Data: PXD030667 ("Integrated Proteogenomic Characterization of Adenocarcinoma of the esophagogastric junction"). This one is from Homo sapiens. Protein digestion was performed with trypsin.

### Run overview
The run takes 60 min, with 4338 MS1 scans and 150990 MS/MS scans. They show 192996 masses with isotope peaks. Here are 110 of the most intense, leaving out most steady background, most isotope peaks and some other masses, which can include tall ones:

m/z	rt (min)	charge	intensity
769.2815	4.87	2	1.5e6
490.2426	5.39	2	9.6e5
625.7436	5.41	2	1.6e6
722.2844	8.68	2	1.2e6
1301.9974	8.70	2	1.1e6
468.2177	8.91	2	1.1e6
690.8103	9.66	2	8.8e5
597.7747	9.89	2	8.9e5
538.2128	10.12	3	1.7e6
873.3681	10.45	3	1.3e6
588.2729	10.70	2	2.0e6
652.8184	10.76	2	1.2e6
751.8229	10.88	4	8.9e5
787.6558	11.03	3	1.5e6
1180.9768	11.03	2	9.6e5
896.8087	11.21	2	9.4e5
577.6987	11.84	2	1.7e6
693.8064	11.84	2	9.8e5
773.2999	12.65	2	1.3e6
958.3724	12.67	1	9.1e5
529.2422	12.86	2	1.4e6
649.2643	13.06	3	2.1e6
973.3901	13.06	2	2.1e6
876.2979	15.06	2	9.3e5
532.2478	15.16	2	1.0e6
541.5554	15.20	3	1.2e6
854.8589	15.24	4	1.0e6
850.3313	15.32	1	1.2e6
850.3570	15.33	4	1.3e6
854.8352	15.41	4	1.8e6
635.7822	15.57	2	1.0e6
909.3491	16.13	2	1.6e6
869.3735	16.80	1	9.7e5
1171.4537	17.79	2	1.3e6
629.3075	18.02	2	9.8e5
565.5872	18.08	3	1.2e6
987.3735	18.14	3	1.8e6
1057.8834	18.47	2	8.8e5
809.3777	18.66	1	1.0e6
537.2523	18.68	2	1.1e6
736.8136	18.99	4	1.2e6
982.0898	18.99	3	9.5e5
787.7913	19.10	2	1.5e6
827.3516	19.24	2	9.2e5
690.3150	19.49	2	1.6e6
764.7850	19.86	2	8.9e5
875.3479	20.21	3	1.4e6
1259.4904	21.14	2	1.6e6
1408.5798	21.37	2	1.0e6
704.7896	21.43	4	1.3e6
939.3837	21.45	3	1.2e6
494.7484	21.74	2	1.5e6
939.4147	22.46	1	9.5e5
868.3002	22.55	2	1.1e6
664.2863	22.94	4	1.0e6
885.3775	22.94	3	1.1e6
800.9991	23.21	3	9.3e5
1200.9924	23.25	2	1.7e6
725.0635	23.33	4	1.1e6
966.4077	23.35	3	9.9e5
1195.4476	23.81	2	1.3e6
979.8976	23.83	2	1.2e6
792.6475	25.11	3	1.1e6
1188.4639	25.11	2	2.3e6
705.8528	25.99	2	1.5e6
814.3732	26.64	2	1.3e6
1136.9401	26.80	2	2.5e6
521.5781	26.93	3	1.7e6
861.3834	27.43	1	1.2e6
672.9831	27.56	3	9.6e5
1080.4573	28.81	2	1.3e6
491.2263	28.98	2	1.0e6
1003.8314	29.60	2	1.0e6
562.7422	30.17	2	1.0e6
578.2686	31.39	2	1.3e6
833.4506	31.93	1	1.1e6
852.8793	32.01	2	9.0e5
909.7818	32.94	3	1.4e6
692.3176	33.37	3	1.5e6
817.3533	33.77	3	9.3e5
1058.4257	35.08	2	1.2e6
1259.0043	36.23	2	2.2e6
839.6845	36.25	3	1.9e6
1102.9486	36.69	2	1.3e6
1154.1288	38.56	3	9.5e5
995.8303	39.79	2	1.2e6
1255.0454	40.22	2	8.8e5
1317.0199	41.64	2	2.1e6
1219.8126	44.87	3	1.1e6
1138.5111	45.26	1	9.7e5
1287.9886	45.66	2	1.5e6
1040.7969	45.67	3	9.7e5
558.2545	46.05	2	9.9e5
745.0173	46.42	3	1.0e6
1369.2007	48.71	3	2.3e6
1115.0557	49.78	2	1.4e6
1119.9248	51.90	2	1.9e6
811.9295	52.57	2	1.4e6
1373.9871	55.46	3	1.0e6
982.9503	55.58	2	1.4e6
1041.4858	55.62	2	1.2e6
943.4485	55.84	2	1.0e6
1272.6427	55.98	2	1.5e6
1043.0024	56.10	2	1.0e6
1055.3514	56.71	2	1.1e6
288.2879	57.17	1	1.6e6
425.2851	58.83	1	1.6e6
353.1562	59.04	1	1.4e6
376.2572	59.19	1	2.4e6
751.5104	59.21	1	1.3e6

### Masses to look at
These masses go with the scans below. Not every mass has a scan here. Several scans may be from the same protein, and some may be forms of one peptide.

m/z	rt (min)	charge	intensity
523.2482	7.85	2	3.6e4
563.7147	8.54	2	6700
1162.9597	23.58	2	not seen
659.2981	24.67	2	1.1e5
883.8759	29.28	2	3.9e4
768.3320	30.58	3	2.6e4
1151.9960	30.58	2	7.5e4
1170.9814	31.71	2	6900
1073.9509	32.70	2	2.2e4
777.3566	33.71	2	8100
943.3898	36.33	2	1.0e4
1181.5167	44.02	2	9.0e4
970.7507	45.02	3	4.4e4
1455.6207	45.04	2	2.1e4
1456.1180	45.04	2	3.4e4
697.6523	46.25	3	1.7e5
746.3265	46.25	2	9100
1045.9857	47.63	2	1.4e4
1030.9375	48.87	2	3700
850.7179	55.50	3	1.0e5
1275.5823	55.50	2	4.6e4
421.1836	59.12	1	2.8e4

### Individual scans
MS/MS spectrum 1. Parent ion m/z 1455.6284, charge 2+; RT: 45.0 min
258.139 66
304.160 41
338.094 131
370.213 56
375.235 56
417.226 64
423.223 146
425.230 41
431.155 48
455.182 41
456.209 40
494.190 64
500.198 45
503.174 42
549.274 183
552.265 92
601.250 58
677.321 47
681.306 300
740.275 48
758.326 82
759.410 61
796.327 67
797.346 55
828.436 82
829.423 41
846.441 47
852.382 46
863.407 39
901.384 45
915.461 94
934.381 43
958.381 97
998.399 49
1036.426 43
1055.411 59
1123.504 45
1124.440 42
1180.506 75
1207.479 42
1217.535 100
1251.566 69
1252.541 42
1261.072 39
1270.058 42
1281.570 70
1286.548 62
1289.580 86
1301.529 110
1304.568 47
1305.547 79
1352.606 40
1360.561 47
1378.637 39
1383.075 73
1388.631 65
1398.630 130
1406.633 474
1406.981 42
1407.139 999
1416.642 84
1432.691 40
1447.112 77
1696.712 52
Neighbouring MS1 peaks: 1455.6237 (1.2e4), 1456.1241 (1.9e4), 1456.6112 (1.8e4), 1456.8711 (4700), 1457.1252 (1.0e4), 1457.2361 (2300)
Call: SFGTRPLSS[+79.9663]GFSPEEAQQQDEEFEK
ID confidence: 90%
Next best: SFGTRPLS[+79.9663]SGFSPEEAQQQDEEFEK (5%)
The site of the modification is ambiguous.
From: 182 kDa tankyrase-1-binding protein (TNKS1BP1, Q9C0C2)
Interpreted peaks (first sequence): {"y3": 423.22, "y4": 552.27, "y5": 681.31, "y6": 796.33, "y9": 1180.51, "b5": 549.27, "b7": 759.41, "b8": 846.44, "b11": 1217.54, "b12": 1304.57, "y19-NH3^2": 1124.44, "y22-H3PO4^2": 1261.07, "y22-NH3^2": 1301.53, "y23-H3PO4^2": 1289.58, "b8-H2O": 828.44, "b8-NH3": 829.42, "b9-H3PO4": 915.46, "b12-H2O": 1286.55, "b14-H3PO4": 1432.69, "p-H3PO4^2": 1406.63, "p-NH3^2": 1447.11, "p-H3PO4^2+i": 1407.14}

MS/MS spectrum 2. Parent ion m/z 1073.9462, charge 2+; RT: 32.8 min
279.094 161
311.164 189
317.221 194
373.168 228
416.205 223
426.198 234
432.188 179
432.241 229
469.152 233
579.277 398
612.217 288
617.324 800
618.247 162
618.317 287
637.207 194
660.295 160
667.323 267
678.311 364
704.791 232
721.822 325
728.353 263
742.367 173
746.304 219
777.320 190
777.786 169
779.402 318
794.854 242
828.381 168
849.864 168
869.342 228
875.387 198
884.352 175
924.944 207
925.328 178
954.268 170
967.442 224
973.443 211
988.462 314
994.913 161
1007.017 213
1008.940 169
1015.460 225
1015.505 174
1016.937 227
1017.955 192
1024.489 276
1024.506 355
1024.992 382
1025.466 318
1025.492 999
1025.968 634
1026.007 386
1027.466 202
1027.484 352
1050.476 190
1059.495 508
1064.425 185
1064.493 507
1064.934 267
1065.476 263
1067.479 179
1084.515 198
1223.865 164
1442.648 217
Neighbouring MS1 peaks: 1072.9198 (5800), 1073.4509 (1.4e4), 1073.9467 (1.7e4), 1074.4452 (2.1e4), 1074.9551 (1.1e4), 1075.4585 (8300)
Call: DSLGAYAS[+79.9663]QDANEQGQDLGK
ID confidence: 99%
From: 182 kDa tankyrase-1-binding protein (TNKS1BP1, Q9C0C2)
Interpreted peaks: {"y3": 317.22, "y4": 432.24, "y6": 617.32, "y9": 988.46, "y10": 1059.50, "b4": 373.17, "b7": 678.31, "y7-NH3": 728.35, "y14-H3PO4": 1442.65, "y14-H3PO4^2": 721.82, "y19-H3PO4^2": 967.44, "b5-H2O": 426.20, "b7-H2O": 660.30, "b9-H3PO4": 875.39, "p-H2O^2": 1064.93}

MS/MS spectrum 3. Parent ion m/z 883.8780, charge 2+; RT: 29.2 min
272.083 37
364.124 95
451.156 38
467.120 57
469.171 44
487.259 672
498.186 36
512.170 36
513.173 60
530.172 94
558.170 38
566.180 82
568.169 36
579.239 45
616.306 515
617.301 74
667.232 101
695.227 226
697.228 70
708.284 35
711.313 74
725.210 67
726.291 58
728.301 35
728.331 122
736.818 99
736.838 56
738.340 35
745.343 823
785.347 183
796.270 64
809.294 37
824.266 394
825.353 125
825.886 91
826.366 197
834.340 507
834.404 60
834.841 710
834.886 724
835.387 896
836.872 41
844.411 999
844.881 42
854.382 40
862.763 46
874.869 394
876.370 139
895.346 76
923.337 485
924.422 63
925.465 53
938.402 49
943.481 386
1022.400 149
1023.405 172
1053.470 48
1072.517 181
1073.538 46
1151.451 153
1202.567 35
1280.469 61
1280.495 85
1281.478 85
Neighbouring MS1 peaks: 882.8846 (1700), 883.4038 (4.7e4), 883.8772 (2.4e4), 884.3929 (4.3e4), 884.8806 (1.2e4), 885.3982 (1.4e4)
Call: VPS[+79.9663]SDEEVVEEPQSR
ID confidence: 50%
Next best: VPSS[+79.9663]DEEVVEEPQSR (45%)
The site of the modification is ambiguous.
From: 182 kDa tankyrase-1-binding protein (TNKS1BP1, Q9C0C2)
Interpreted peaks (first sequence): {"y4": 487.26, "y5": 616.31, "y6": 745.34, "y7": 844.41, "y8": 943.48, "y9": 1072.52, "y14^2": 834.34, "b3": 364.12, "b4": 451.16, "b5": 566.18, "b6": 695.23, "b7": 824.27, "b8": 923.34, "b9": 1022.40, "b10": 1151.45, "b11": 1280.50, "y8-H2O": 925.47, "y13-H3PO4^2": 736.82, "y14-H3PO4^2": 785.35, "b7-H3PO4": 726.29, "b8-H3PO4": 825.35, "b9-H3PO4": 924.42, "b10-H3PO4": 1053.47, "a6": 667.23, "a7": 796.27, "p-H3PO4^2": 834.89, "p-H2O^2": 874.87, "y14^2+i": 834.84, "p-H3PO4^2+i": 835.39, "b9+i": 1023.41}

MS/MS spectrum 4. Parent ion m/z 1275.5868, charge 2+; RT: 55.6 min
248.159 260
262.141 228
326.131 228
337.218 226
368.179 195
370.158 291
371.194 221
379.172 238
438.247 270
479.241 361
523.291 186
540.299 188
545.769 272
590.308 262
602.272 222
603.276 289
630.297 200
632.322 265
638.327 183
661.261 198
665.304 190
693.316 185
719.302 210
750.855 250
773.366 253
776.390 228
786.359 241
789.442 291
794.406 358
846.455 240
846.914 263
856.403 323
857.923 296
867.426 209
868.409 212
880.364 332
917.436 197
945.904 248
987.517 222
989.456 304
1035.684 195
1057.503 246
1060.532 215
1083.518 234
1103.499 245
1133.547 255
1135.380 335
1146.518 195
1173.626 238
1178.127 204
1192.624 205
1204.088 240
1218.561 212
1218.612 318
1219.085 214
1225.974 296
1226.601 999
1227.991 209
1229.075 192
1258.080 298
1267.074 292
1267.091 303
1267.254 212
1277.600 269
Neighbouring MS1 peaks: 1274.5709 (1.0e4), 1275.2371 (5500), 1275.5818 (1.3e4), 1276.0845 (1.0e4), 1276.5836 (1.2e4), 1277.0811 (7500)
Call: C[+57.0215]PARPPPSGS[+79.9663]QGLLEEMLAASSSK
ID confidence: 35%
Next best: C[+57.0215]PARPPPS[+79.9663]GSQGLLEEMLAASSSK (25%); something else (40%)
The site of the modification is ambiguous.
From: 182 kDa tankyrase-1-binding protein (TNKS1BP1, Q9C0C2), if the peptide is right
Interpreted peaks (first sequence): {"y5": 479.24, "y8": 794.41, "b7": 776.39, "b13^2": 693.32, "b10-H3PO4": 989.46, "p-H3PO4^2": 1226.60, "p-NH3^2": 1267.07}

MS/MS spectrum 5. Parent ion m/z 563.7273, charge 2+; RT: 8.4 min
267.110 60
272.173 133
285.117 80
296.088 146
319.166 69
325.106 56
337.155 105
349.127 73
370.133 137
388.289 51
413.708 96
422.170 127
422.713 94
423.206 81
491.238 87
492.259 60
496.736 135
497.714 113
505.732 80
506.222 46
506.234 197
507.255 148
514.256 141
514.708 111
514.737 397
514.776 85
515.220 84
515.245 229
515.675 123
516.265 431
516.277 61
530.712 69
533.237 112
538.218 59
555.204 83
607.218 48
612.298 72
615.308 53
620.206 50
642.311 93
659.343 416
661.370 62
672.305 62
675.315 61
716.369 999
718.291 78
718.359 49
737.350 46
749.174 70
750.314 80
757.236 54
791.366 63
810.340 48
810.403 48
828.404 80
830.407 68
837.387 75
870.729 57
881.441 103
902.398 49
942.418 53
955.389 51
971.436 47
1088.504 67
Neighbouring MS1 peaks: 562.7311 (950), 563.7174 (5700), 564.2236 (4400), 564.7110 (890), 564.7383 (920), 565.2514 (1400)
Call: S[+79.9663]DQGPAQTSR
ID confidence: 80%
Next best: something else (20%)
From: 182 kDa tankyrase-1-binding protein (TNKS1BP1, Q9C0C2), if the peptide is right
Interpreted peaks: {"y6": 659.34, "y7": 716.37, "y8^2": 422.71, "y6-NH3": 642.31, "y8-H2O^2": 413.71, "y9-NH3": 942.42, "b4-H3PO4": 370.13, "b6-H3PO4": 538.22, "p-H3PO4^2": 514.74}

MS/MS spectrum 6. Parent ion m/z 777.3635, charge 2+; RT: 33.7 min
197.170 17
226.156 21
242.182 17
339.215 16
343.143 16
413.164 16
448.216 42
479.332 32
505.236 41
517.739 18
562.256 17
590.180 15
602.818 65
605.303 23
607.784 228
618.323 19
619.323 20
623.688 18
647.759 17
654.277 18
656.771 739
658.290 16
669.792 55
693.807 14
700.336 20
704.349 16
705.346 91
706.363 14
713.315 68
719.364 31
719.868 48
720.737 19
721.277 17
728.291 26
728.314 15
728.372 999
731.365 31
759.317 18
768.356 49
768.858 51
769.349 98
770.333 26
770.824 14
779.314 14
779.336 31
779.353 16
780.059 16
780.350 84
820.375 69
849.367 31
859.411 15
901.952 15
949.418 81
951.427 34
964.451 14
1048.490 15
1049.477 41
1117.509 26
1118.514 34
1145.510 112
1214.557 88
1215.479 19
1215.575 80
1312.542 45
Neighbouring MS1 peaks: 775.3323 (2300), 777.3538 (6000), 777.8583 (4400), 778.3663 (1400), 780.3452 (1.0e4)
Call: KIPS[+79.9663]VEDSLGEGSR
ID confidence: 99%
From: 182 kDa tankyrase-1-binding protein (TNKS1BP1, Q9C0C2)
Interpreted peaks: {"y4": 448.22, "y5": 505.24, "y6": 618.32, "y7": 705.35, "y8": 820.38, "y9": 949.42, "y10": 1048.49, "y11": 1215.48, "y12": 1312.54, "y12^2": 656.77, "y13^2": 713.32, "b2": 242.18, "b5": 605.30, "b7": 849.37, "b9": 1049.48, "y11-H3PO4": 1117.51, "y12-H3PO4": 1214.56, "y12-H3PO4^2": 607.78, "y12-H2O^2": 647.76, "p-H3PO4^2": 728.37, "p-H2O^2": 768.36, "p-NH3^2": 768.86, "y11-H3PO4+i": 1118.51}

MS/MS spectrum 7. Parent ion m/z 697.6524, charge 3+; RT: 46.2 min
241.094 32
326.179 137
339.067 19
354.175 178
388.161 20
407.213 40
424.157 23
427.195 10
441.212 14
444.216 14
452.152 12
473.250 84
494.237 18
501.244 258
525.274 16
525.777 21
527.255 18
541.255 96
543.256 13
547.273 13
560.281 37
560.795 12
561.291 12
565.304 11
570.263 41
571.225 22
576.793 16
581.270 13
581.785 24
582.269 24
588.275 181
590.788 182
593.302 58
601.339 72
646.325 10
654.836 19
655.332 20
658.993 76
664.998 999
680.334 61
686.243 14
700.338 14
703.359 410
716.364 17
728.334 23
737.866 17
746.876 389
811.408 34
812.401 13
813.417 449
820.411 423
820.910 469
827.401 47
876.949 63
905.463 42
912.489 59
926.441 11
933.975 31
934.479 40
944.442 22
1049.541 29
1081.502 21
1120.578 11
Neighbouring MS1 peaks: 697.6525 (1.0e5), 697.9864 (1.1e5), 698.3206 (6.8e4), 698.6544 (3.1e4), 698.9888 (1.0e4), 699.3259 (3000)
Call: GS[+79.9663]GGLFSPSTAHVPDGALGQR
ID confidence: 99%
From: 182 kDa tankyrase-1-binding protein (TNKS1BP1, Q9C0C2)
Interpreted peaks: {"y6": 601.34, "y7": 716.36, "y8": 813.42, "y8^2": 407.21, "y9": 912.49, "y10": 1049.54, "y10^2": 525.27, "y11": 1120.58, "y11^2": 560.80, "y13^2": 654.84, "y14^2": 703.36, "y15^2": 746.88, "y16^2": 820.41, "y17^2": 876.95, "y18^2": 905.46, "y19^2": 933.98, "b4": 339.07, "b5": 452.15, "b7": 686.24, "y13-NH3^2": 646.33, "y15-H2O^2": 737.87, "y16-H2O^2": 811.41, "b4-H3PO4": 241.09, "b5-H3PO4": 354.18, "b6-H3PO4": 501.24, "b7-H3PO4": 588.28, "b11-H3PO4": 944.44, "b12-H3PO4": 1081.50, "b12-H3PO4^2": 541.26, "b13-H3PO4^2": 590.79, "a5": 424.16, "p-H3PO4^3": 665.00, "PSTAH internal": 494.24, "PSTAHV internal": 593.30, "y11^2+i": 561.29, "y13^2+i": 655.33, "y16^2+i": 820.91, "y19^2+i": 934.48}

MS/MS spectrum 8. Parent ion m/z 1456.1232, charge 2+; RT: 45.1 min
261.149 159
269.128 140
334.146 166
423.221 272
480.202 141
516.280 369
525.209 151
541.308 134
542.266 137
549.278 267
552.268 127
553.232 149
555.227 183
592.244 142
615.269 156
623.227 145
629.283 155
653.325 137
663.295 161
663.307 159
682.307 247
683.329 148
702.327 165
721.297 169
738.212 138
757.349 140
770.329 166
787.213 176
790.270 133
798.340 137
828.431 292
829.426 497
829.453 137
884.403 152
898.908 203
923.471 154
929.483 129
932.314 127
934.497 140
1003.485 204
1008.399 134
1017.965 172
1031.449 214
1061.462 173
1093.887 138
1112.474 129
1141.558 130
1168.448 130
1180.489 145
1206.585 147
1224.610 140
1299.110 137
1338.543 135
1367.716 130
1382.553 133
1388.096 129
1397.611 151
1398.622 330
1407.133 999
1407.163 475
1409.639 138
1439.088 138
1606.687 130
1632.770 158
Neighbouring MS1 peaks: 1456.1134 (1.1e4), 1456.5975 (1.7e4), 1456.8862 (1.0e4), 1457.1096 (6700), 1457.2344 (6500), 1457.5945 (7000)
Call: SFGTRPLSSGFS[+79.9663]PEEAQQQDEEFEK isolated at M+1
ID confidence: 40%
Next best: S[+79.9663]FGTRPLSSGFSPEEAQQQDEEFEK isolated at M+1 (30%); SFGTRPLS[+79.9663]SGFSPEEAQQQDEEFEK isolated at M+1 (10%); something else (20%)
The site of the modification is ambiguous.
From: 182 kDa tankyrase-1-binding protein (TNKS1BP1, Q9C0C2), if the peptide is right
Interpreted peaks (first sequence): {"y3": 423.22, "y4": 552.27, "y9": 1180.49, "y13": 1606.69, "b5": 549.28, "b24^2": 1382.55, "y5-H2O": 663.30, "b8-H2O": 828.43, "b8-NH3": 829.43, "b12-H3PO4": 1206.59, "b16-H3PO4": 1632.77}

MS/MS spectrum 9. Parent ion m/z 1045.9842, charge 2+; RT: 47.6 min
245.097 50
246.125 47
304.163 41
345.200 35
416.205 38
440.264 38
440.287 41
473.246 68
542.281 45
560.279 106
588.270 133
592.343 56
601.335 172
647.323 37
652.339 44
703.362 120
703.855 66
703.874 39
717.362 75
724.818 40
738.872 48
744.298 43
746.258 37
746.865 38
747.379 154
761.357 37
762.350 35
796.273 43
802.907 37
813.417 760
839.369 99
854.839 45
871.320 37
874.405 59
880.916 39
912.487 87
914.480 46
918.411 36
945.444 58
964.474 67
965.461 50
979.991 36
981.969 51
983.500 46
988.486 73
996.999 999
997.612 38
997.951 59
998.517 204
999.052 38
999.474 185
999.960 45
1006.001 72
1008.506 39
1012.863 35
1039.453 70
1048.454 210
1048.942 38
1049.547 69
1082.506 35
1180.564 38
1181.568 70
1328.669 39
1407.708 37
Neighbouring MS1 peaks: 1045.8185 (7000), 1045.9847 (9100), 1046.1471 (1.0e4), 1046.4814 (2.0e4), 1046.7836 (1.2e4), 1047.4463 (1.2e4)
The same neutral mass as scan 7, in a different charge state. A modification may sit on another residue here, which would move the fragments between the two sites. Shared peaks include scan 7's y6, y8, y9, y10 and y14^2.
Call: GSGGLFS[+79.9663]PSTAHVPDGALGQR
ID confidence: 85%
Next best: something else (15%)
From: 182 kDa tankyrase-1-binding protein (TNKS1BP1, Q9C0C2)
Interpreted peaks: {"y6": 601.34, "y8": 813.42, "y9": 912.49, "y10": 1049.55, "y14^2": 703.36, "y18^2": 945.44, "b7-H3PO4": 588.27, "b13-H3PO4": 1180.56, "p-H3PO4^2": 997.00}

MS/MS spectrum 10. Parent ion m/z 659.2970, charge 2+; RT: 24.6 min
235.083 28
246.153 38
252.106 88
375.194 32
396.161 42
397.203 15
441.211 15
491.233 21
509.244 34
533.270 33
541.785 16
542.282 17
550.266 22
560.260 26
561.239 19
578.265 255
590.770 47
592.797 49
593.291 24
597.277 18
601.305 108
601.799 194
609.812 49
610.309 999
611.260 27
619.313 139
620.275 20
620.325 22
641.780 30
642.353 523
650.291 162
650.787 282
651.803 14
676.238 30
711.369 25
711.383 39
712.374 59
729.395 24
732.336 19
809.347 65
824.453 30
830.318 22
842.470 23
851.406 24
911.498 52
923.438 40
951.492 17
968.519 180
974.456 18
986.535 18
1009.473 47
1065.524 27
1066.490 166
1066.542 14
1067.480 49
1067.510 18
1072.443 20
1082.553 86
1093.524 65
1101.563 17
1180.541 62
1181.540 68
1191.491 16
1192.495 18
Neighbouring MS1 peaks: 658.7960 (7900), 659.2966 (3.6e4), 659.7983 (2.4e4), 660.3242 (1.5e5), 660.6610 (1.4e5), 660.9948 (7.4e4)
Call: HNGSLS[+79.9663]PGLEAR
ID confidence: 99%
From: 182 kDa tankyrase-1-binding protein (TNKS1BP1, Q9C0C2)
Interpreted peaks: {"y2": 246.15, "y3": 375.19, "y6": 642.35, "y7": 809.35, "y9": 1009.47, "y10": 1066.49, "y11": 1180.54, "y11^2": 590.77, "b2": 252.11, "b4": 396.16, "b5": 509.24, "b6": 676.24, "b8": 830.32, "b10": 1072.44, "y7-H3PO4": 711.38, "y8-H3PO4": 824.45, "y9-H3PO4": 911.50, "y10-H3PO4": 968.52, "y11-H3PO4": 1082.55, "y11-H3PO4^2": 541.79, "b2-NH3": 235.08, "b5-H2O": 491.23, "b6-H3PO4": 578.27, "b8-H3PO4": 732.34, "b10-H3PO4": 974.46, "p-H3PO4^2": 610.31, "p-H2O^2": 650.29, "p-NH3^2": 650.79, "y11-H3PO4^2+i": 542.28, "y11+i": 1181.54}

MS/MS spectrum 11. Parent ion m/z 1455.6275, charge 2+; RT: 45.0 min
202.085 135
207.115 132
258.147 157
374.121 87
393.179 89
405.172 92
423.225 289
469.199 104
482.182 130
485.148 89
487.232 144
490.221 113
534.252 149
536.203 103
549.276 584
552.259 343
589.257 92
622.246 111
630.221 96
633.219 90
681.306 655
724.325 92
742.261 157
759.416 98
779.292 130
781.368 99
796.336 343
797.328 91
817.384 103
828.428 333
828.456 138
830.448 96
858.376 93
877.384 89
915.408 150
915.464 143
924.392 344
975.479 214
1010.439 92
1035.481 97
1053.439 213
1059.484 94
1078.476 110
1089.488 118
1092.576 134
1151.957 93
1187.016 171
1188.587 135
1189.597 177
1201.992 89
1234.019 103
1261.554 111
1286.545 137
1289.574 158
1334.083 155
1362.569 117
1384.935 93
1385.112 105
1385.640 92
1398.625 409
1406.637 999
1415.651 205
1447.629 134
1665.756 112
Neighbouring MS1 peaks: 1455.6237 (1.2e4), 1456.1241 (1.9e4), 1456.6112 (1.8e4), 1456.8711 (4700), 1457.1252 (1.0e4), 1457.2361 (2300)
Call: SFGTRPLS[+79.9663]SGFSPEEAQQQDEEFEK
ID confidence: 40%
Next best: SFGTRPLSS[+79.9663]GFSPEEAQQQDEEFEK (40%); SFGTRPLSSGFS[+79.9663]PEEAQQQDEEFEK (20%)
The site of the modification is ambiguous.
From: 182 kDa tankyrase-1-binding protein (TNKS1BP1, Q9C0C2)
Interpreted peaks (first sequence): {"y3": 423.23, "y4": 552.26, "y5": 681.31, "y6": 796.34, "y7": 924.39, "b4": 393.18, "b5": 549.28, "b7": 759.42, "y2-H2O": 258.15, "y4-H2O": 534.25, "y11-H2O": 1362.57, "y23-H3PO4^2": 1289.57, "b8-H3PO4": 828.43, "b9-H3PO4": 915.46, "b10-NH3": 1053.44, "b12-H2O": 1286.55, "b15-H3PO4^2": 781.37, "a2": 207.12, "p-H3PO4^2": 1406.64, "DEE internal": 374.12}

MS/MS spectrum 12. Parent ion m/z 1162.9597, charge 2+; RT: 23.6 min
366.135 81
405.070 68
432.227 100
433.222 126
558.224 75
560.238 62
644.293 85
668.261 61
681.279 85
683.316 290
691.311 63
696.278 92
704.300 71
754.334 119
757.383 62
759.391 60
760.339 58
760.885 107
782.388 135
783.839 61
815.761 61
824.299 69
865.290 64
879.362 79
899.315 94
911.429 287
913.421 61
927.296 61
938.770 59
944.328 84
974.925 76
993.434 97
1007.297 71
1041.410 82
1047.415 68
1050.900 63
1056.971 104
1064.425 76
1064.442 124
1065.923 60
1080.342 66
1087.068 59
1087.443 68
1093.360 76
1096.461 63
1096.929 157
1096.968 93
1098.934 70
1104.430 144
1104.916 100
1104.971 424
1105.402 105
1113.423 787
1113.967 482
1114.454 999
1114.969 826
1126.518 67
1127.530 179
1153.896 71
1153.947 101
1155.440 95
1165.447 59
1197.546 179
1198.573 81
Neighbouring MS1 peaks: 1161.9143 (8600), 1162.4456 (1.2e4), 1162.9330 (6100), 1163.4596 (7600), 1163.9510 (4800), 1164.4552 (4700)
Call: DQSSWQNS[+79.9663]DASQEVGGHQER
ID confidence: 60%
Next best: DQSS[+79.9663]WQNSDASQEVGGHQER (15%); DQS[+79.9663]SWQNSDASQEVGGHQER (10%)
The site of the modification is ambiguous.
From: 182 kDa tankyrase-1-binding protein (TNKS1BP1, Q9C0C2)
Interpreted peaks (first sequence): {"y3": 432.23, "y6": 683.32, "y7": 782.39, "y8": 911.43, "y10": 1126.52, "y11": 1197.55, "y18^2": 1041.41, "y13-H3PO4^2": 691.31, "y19-H2O^2": 1096.46, "y19-NH3^2": 1096.93, "p-H3PO4^2": 1113.97, "p-H2O^2": 1153.95, "y19-H2O^2+i": 1096.97}

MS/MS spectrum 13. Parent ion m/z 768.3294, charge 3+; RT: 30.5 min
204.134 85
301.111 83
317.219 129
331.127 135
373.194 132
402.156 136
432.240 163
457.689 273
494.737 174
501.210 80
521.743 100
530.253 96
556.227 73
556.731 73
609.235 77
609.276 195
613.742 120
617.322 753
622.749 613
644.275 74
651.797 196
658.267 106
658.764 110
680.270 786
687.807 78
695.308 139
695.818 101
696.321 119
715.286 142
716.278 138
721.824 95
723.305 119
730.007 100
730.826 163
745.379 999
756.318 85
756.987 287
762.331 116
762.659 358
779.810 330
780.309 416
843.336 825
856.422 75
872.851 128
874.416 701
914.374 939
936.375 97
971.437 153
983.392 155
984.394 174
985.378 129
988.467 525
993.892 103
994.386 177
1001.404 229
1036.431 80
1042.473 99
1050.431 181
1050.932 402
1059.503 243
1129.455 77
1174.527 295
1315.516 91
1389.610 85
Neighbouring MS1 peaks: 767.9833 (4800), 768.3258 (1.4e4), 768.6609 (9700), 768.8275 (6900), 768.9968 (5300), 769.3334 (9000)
Against scan 2, this peptide measures about 156.09 Da heavier. Shared peaks include that scan's y3, y4, y6, y9 and y10.
Call: RDSLGAY[+79.9663]ASQDANEQGQDLGK
ID confidence: 65%
Next best: RDS[+79.9663]LGAYASQDANEQGQDLGK (35%)
The site of the modification is ambiguous.
From: 182 kDa tankyrase-1-binding protein (TNKS1BP1, Q9C0C2)
Interpreted peaks (first sequence): {"y2": 204.13, "y3": 317.22, "y4": 432.24, "y6": 617.32, "y7": 745.38, "y7^2": 373.19, "y8": 874.42, "y9": 988.47, "y9^2": 494.74, "y10": 1059.50, "y10^2": 530.25, "y11": 1174.53, "y12^2": 651.80, "y13": 1389.61, "y13^2": 695.31, "y14^2": 730.83, "b7": 843.34, "b8": 914.37, "b8^2": 457.69, "b9": 1001.40, "b9^2": 501.21, "b10": 1129.46, "b11^2": 622.75, "b12": 1315.52, "b12^2": 658.27, "b13^2": 715.29, "b14^2": 779.81, "b17^2": 936.38, "b18^2": 993.89, "b19^2": 1050.43, "y8-H2O": 856.42, "y9-NH3": 971.44, "y10-NH3": 1042.47, "y10-NH3^2": 521.74, "y14-H2O^2": 721.82, "b9-H2O": 983.39, "b10-H2O^2": 556.23, "b11-H2O^2": 613.74, "b18-NH3^2": 985.38, "p-H2O^3": 762.33, "p-NH3^3": 762.66, "DAN internal": 301.11, "b10-H2O^2+i": 556.73, "b12^2+i": 658.76, "b14^2+i": 780.31, "b9-H2O+i": 984.39, "b18^2+i": 994.39, "b19^2+i": 1050.93}

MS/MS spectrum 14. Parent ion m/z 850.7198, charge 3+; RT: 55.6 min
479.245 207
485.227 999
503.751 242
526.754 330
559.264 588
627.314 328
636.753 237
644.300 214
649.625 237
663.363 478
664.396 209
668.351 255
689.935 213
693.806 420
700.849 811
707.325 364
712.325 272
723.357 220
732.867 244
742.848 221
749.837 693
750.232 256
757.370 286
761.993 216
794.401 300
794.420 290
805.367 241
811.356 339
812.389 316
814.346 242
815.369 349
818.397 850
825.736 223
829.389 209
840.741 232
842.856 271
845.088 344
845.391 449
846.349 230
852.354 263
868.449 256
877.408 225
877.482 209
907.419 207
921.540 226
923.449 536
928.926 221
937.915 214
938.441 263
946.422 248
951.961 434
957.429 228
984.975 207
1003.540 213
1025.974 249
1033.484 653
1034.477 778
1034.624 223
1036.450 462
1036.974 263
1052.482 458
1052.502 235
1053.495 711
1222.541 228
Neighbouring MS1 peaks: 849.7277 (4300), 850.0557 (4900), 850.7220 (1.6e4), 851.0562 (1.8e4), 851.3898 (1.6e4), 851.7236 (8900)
Call: C[+57.0215]PARPPPSGS[+79.9663]QGLLEEMLAASSSK
ID confidence: 45%
Next best: C[+57.0215]PARPPPS[+79.9663]GSQGLLEEMLAASSSK (45%)
The site of the modification is ambiguous.
From: 182 kDa tankyrase-1-binding protein (TNKS1BP1, Q9C0C2)
Interpreted peaks (first sequence): {"y5": 479.25, "y7": 663.36, "y8": 794.40, "y9": 923.45, "y10": 1052.50, "y10^2": 526.75, "y13^2": 668.35, "y20^2": 1033.48, "b4": 485.23, "b12^2": 636.75, "b14^2": 749.84, "b19^2": 1036.45, "y10-H2O": 1034.48, "y14-H2O^2": 723.36, "b11-H3PO4^2": 559.26, "b14-H3PO4^2": 700.85, "b15-H2O^2": 805.37, "b18-H3PO4^2": 951.96}

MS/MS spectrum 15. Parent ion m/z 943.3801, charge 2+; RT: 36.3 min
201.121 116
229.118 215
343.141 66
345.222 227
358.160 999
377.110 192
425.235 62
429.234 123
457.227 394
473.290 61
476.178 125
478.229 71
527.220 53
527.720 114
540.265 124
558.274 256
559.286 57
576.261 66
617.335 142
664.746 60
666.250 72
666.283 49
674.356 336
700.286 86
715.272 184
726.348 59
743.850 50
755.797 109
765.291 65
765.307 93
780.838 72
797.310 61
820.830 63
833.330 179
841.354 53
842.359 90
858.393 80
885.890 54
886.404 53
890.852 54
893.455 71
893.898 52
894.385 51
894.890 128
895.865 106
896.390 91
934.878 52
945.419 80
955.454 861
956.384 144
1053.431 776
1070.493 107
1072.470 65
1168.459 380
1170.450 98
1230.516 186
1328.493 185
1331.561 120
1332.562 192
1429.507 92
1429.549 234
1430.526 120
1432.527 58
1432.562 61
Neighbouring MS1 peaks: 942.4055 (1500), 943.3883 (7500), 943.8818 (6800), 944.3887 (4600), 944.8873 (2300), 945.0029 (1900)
Call: DLEVTC[+57.0215]DPDS[+79.9663]GGSQGLR
ID confidence: 99%
From: 182 kDa tankyrase-1-binding protein (TNKS1BP1, Q9C0C2)
Interpreted peaks: {"y3": 345.22, "y6": 617.34, "y7": 674.36, "y8": 841.35, "y9": 956.38, "y10": 1053.43, "y10^2": 527.22, "y11": 1168.46, "y12": 1328.49, "y12^2": 664.75, "y13": 1429.55, "y13^2": 715.27, "b2": 229.12, "b3": 358.16, "b4": 457.23, "b5": 558.27, "b7": 833.33, "y9-H3PO4": 858.39, "y10-H3PO4": 955.45, "y10-H3PO4^2": 478.23, "y11-H3PO4": 1070.49, "y12-H3PO4": 1230.52, "y13-H3PO4": 1331.56, "y13-H3PO4^2": 666.28, "y14-H2O^2": 755.80, "b5-H2O": 540.27, "b6-H2O": 700.29, "a2": 201.12, "a4": 429.23, "p-H3PO4^2": 894.39, "p-NH3^2": 934.88, "TC[+57.0215]D internal": 377.11, "VTC[+57.0215]D internal": 476.18, "y13-H3PO4+i": 1332.56}

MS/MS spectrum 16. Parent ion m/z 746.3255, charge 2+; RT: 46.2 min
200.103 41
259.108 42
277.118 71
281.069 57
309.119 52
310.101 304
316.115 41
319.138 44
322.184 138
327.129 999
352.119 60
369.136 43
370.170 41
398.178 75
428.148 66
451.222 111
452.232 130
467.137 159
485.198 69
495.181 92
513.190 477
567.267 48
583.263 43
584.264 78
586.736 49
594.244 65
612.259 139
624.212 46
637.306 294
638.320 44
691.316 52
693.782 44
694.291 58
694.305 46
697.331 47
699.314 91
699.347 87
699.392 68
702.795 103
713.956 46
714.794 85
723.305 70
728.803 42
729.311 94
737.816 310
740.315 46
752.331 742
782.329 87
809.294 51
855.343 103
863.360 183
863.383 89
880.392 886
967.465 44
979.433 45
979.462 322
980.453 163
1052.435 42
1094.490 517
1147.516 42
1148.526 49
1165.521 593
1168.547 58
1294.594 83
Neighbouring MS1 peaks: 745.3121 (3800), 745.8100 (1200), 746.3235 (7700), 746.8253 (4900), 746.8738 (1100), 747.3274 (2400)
Call: S[-18.0106]QEADVQDWEFR
ID confidence: 75%
Next best: SQE[-18.0106]ADVQDWEFR (15%)
The site of the modification is ambiguous.
From: 182 kDa tankyrase-1-binding protein (TNKS1BP1, Q9C0C2)
Interpreted peaks (first sequence): {"y2": 322.18, "y3": 451.22, "y4": 637.31, "y5": 752.33, "y6": 880.39, "y7": 979.46, "y8": 1094.49, "y9": 1165.52, "y9^2": 583.26, "b3": 327.13, "b5": 513.19, "b6": 612.26, "b7": 740.32, "b8": 855.34, "y6-NH3": 863.36, "y9-H2O": 1147.52, "b3-H2O": 309.12, "b3-NH3": 310.10, "b5-H2O": 495.18, "b6-H2O": 594.24, "a5": 485.20, "a6": 584.26, "p-NH3^2": 737.82, "EF-H2O internal": 259.11, "EF internal": 277.12, "EAD internal": 316.12, "y9-H2O+i": 1148.53}

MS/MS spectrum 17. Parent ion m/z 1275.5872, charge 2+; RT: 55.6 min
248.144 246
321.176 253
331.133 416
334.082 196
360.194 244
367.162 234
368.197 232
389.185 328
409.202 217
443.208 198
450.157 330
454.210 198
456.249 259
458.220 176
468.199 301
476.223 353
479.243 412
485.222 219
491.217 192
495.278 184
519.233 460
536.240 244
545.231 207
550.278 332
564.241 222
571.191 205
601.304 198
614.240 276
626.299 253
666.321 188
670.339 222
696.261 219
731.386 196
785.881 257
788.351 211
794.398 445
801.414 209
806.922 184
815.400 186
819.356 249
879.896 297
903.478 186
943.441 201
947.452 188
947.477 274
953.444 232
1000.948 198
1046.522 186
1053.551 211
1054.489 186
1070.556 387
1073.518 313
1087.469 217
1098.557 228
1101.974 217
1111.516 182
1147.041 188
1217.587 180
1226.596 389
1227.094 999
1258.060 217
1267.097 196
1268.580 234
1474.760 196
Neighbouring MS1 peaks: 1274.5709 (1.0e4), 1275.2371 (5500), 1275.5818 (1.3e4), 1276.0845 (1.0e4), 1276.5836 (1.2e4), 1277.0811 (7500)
Call: C[+57.0215]PARPPPSGS[+79.9663]QGLLEEMLAASSSK
ID confidence: 45%
Next best: C[+57.0215]PARPPPS[+79.9663]GSQGLLEEMLAASSSK (40%)
The site of the modification is ambiguous.
From: 182 kDa tankyrase-1-binding protein (TNKS1BP1, Q9C0C2)
Interpreted peaks (first sequence): {"y3": 321.18, "y5": 479.24, "y6": 550.28, "y8": 794.40, "y21^2": 1111.52, "y22^2": 1147.04, "b4": 485.22, "b18^2": 1000.95, "b4-NH3": 468.20, "p-H3PO4^2": 1226.60, "p-NH3^2": 1267.10, "p-H3PO4^2+i": 1227.09}

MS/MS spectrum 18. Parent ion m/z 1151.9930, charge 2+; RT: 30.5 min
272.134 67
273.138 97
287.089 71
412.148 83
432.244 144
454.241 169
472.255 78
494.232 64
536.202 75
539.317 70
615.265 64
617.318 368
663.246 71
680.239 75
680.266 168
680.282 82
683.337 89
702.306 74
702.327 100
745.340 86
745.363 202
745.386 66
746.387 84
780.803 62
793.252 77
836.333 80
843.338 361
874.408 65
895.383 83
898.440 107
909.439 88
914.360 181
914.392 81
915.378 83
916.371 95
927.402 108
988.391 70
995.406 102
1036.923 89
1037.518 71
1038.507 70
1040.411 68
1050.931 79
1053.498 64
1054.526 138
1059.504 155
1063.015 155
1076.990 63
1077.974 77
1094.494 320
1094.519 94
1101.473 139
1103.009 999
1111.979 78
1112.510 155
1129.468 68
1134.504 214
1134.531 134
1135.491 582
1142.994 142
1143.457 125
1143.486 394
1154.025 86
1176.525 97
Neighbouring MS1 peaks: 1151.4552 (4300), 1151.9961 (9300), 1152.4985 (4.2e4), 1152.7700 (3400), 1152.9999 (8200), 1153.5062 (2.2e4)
Against scan 2, this peptide measures about 156.09 Da heavier. The peaks in common include scan 2's y4, y6 and y10.
Call: RDS[+79.9663]LGAYASQDANEQGQDLGK
ID confidence: 98%
From: 182 kDa tankyrase-1-binding protein (TNKS1BP1, Q9C0C2)
Interpreted peaks: {"y4": 432.24, "y6": 617.32, "y7": 745.39, "y10": 1059.50, "b2": 272.13, "b6": 680.28, "b7": 843.34, "b8": 914.39, "b10": 1129.47, "b4-H3PO4": 454.24, "b6-NH3": 663.25, "b7-H3PO4": 745.36, "a10": 1101.47, "p-H3PO4^2": 1103.01, "p-H2O^2": 1142.99, "p-NH3^2": 1143.49}

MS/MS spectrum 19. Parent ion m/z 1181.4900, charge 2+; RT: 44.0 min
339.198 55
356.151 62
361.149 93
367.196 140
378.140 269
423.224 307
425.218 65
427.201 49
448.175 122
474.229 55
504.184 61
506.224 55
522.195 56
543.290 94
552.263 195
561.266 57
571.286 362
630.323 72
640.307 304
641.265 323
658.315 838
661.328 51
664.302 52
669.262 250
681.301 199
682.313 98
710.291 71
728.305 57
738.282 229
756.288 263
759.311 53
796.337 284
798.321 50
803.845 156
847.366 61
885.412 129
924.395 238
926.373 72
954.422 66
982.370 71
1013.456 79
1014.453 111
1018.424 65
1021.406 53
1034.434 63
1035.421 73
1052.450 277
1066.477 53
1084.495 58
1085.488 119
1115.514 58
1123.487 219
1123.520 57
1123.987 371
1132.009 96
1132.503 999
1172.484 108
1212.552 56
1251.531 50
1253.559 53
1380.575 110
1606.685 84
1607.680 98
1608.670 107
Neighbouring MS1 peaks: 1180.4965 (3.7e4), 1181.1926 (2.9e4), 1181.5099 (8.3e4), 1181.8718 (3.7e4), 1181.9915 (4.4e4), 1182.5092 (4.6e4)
Against scan 1, this peptide measures about 548.28 Da lighter. The peaks in common include scan 1's y3, y4, y5 and y6. Shifted by that mass: that scan's b11 to 669.26 (b6 here), b12 to 756.29 (b7 here).
Call: PLS[+79.9663]SGFSPEEAQQQDEEFEK
ID confidence: 90%
Next best: PLSS[+79.9663]GFSPEEAQQQDEEFEK (10%)
The site of the modification is ambiguous.
From: 182 kDa tankyrase-1-binding protein (TNKS1BP1, Q9C0C2)
Interpreted peaks (first sequence): {"y3": 423.22, "y4": 552.26, "y5": 681.30, "y6": 796.34, "y7": 924.40, "y8": 1052.45, "y10": 1251.53, "y11": 1380.58, "y13": 1606.69, "y13^2": 803.85, "y14^2": 847.37, "b3": 378.14, "b5": 522.20, "b6": 669.26, "b7": 756.29, "y8-H2O": 1034.43, "y8-NH3": 1035.42, "b4-H3PO4": 367.20, "b5-H2O": 504.18, "b6-H3PO4": 571.29, "b7-H3PO4": 658.32, "b7-H2O": 738.28, "b10-H3PO4": 1013.46, "b11-H3PO4": 1084.50, "b12-H3PO4": 1212.55, "a6": 641.27, "p-H3PO4^2": 1132.50, "p-H2O^2": 1172.48, "y13+i": 1607.68}

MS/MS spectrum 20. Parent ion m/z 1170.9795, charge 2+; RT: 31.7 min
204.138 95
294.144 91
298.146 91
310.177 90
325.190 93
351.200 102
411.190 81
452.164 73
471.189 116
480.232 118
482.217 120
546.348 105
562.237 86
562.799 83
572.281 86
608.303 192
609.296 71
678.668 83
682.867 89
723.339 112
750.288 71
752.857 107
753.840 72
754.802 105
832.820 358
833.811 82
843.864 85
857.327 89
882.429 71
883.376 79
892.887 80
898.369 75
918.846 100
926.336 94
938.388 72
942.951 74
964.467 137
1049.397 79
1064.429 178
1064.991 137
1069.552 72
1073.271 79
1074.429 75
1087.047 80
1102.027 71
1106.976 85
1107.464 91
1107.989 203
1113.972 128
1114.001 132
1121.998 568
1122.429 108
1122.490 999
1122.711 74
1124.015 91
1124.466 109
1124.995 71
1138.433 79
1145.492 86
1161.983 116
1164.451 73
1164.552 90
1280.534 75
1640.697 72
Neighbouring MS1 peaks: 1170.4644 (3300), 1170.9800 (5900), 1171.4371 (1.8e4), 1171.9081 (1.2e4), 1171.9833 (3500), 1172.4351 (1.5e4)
Call: DSQGTYSS[+79.9663]RDAELQDQEFGK
ID confidence: 55%
Next best: DSQGTYS[+79.9663]SRDAELQDQEFGK (15%); DS[+79.9663]QGTYSSRDAELQDQEFGK (10%); DSQGT[+79.9663]YSSRDAELQDQEFGK (5%)
The site of the modification is ambiguous.
From: 182 kDa tankyrase-1-binding protein (TNKS1BP1, Q9C0C2)
Interpreted peaks (first sequence): {"y2": 204.14, "y3": 351.20, "y5": 608.30, "y6": 723.34, "y8": 964.47, "y10": 1164.55, "y13-H3PO4^2": 752.86, "b5-H2O": 471.19, "p-H3PO4^2": 1122.00, "p-H2O^2": 1161.98, "p-H3PO4^2+i": 1122.49}

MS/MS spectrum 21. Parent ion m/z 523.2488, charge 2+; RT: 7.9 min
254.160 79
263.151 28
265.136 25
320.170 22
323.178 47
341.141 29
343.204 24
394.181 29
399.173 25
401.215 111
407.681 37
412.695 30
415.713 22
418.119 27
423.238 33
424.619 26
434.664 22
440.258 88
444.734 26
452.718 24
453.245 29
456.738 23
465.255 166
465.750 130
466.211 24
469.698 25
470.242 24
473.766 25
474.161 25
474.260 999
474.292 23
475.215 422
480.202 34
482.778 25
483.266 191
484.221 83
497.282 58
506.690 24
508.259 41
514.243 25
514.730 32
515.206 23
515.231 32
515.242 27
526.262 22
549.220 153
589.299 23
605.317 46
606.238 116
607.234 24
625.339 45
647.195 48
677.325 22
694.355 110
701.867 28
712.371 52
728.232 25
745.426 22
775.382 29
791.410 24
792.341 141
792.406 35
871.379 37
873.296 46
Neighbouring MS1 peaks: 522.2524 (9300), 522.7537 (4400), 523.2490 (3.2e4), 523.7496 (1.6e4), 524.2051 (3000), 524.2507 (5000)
Call: RPS[+79.9663]QGPPAR
ID confidence: 99%
From: 182 kDa tankyrase-1-binding protein (TNKS1BP1, Q9C0C2)
Interpreted peaks: {"y3": 343.20, "y4": 440.26, "y5": 497.28, "y6": 625.34, "y7": 792.34, "b2": 254.16, "b4": 549.22, "b5": 606.24, "b8": 871.38, "y4-NH3": 423.24, "y7-H3PO4": 694.36, "y8-H3PO4": 791.41, "b3-H3PO4": 323.18, "b5-H3PO4": 508.26, "b6-H3PO4": 605.32, "p-H3PO4^2": 474.26, "p-H2O^2": 514.24, "p-NH3^2": 514.73, "p-NH3^2+i": 515.23}

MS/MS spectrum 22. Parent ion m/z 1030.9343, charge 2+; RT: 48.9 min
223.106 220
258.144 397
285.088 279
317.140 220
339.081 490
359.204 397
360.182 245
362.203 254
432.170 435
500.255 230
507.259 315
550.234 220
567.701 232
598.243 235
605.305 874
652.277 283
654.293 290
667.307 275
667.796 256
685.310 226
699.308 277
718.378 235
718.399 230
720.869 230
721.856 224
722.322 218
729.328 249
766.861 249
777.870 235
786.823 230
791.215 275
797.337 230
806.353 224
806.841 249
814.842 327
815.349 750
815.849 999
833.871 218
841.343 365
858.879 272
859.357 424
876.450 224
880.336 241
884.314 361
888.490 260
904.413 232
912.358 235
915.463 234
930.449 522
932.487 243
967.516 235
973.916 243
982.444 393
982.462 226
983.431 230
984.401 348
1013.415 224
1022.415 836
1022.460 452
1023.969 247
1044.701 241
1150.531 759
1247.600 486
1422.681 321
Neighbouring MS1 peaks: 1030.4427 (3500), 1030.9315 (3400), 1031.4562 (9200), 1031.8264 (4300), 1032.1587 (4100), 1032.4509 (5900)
Call: DTQSPSTC[+57.0215]S[+79.9663]EGLLGWSQK
ID confidence: 45%
Next best: DTQSPS[+79.9663]TC[+57.0215]SEGLLGWSQK (30%); DTQSPST[+79.9663]C[+57.0215]SEGLLGWSQK (15%)
The site of the modification is ambiguous.
From: 182 kDa tankyrase-1-binding protein (TNKS1BP1, Q9C0C2)
Interpreted peaks (first sequence): {"y3": 362.20, "y5": 605.31, "y6": 718.38, "y8": 888.49, "y14^2": 815.35, "y15^2": 858.88, "b4": 432.17, "y2-NH3": 258.14, "y14-H2O^2": 806.35, "y14-NH3^2": 806.84, "b6-H2O": 598.24, "a3": 317.14, "p-NH3^2": 1022.42, "y14^2+i": 815.85}

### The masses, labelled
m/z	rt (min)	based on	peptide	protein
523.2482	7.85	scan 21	RPS[+79.9663]QGPPAR	TNKS1BP1
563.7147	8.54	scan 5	S[+79.9663]DQGPAQTSR (uncertain)	TNKS1BP1, if the peptide is right
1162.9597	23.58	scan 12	DQSSWQNS[+79.9663]DASQEVGGHQER (site uncertain)	TNKS1BP1
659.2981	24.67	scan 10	HNGSLS[+79.9663]PGLEAR	TNKS1BP1
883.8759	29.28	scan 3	VPS[+79.9663]SDEEVVEEPQSR (site uncertain)	TNKS1BP1
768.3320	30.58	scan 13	RDSLGAY[+79.9663]ASQDANEQGQDLGK (site uncertain)	TNKS1BP1
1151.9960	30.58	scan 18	RDS[+79.9663]LGAYASQDANEQGQDLGK	TNKS1BP1
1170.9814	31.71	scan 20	DSQGTYSS[+79.9663]RDAELQDQEFGK (site uncertain)	TNKS1BP1
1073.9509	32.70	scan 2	DSLGAYAS[+79.9663]QDANEQGQDLGK	TNKS1BP1
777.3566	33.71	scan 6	KIPS[+79.9663]VEDSLGEGSR	TNKS1BP1
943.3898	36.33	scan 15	DLEVTC[+57.0215]DPDS[+79.9663]GGSQGLR	TNKS1BP1
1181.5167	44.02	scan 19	PLS[+79.9663]SGFSPEEAQQQDEEFEK (site uncertain)	TNKS1BP1
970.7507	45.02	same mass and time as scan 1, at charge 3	SFGTRPLSS[+79.9663]GFSPEEAQQQDEEFEK (site uncertain)	TNKS1BP1
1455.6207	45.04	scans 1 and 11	SFGTRPLSS[+79.9663]GFSPEEAQQQDEEFEK (site uncertain)	TNKS1BP1
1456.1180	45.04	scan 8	SFGTRPLSSGFS[+79.9663]PEEAQQQDEEFEK isolated at M+1 (only a guess)	TNKS1BP1, if the peptide is right
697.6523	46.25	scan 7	GS[+79.9663]GGLFSPSTAHVPDGALGQR	TNKS1BP1
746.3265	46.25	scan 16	S[-18.0106]QEADVQDWEFR (site uncertain)	TNKS1BP1
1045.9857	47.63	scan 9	GSGGLFS[+79.9663]PSTAHVPDGALGQR	TNKS1BP1
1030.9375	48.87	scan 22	DTQSPSTC[+57.0215]S[+79.9663]EGLLGWSQK (site uncertain)	TNKS1BP1
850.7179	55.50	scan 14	C[+57.0215]PARPPPSGS[+79.9663]QGLLEEMLAASSSK (site uncertain)	TNKS1BP1
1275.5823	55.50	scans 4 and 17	C[+57.0215]PARPPPSGS[+79.9663]QGLLEEMLAASSSK (site uncertain)	TNKS1BP1
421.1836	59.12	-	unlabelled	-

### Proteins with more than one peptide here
- Scans 1, 2, 3, 6, 7, 9, 10, 11, 12, 13, 14, 15, 16, 17, 18, 19, 20, 21 and 22: 15 peptides of 182 kDa tankyrase-1-binding protein (TNKS1BP1, Q9C0C2). These scans cover residues 709-726, 836-847, 850-869, 891-911, 976-1014, 1023-1063, 1319-1335, 1380-1391, 1443-1466, 1543-1551 and 1618-1632 of its 1729 residues. Scans 4, 5 and 8 may belong here too.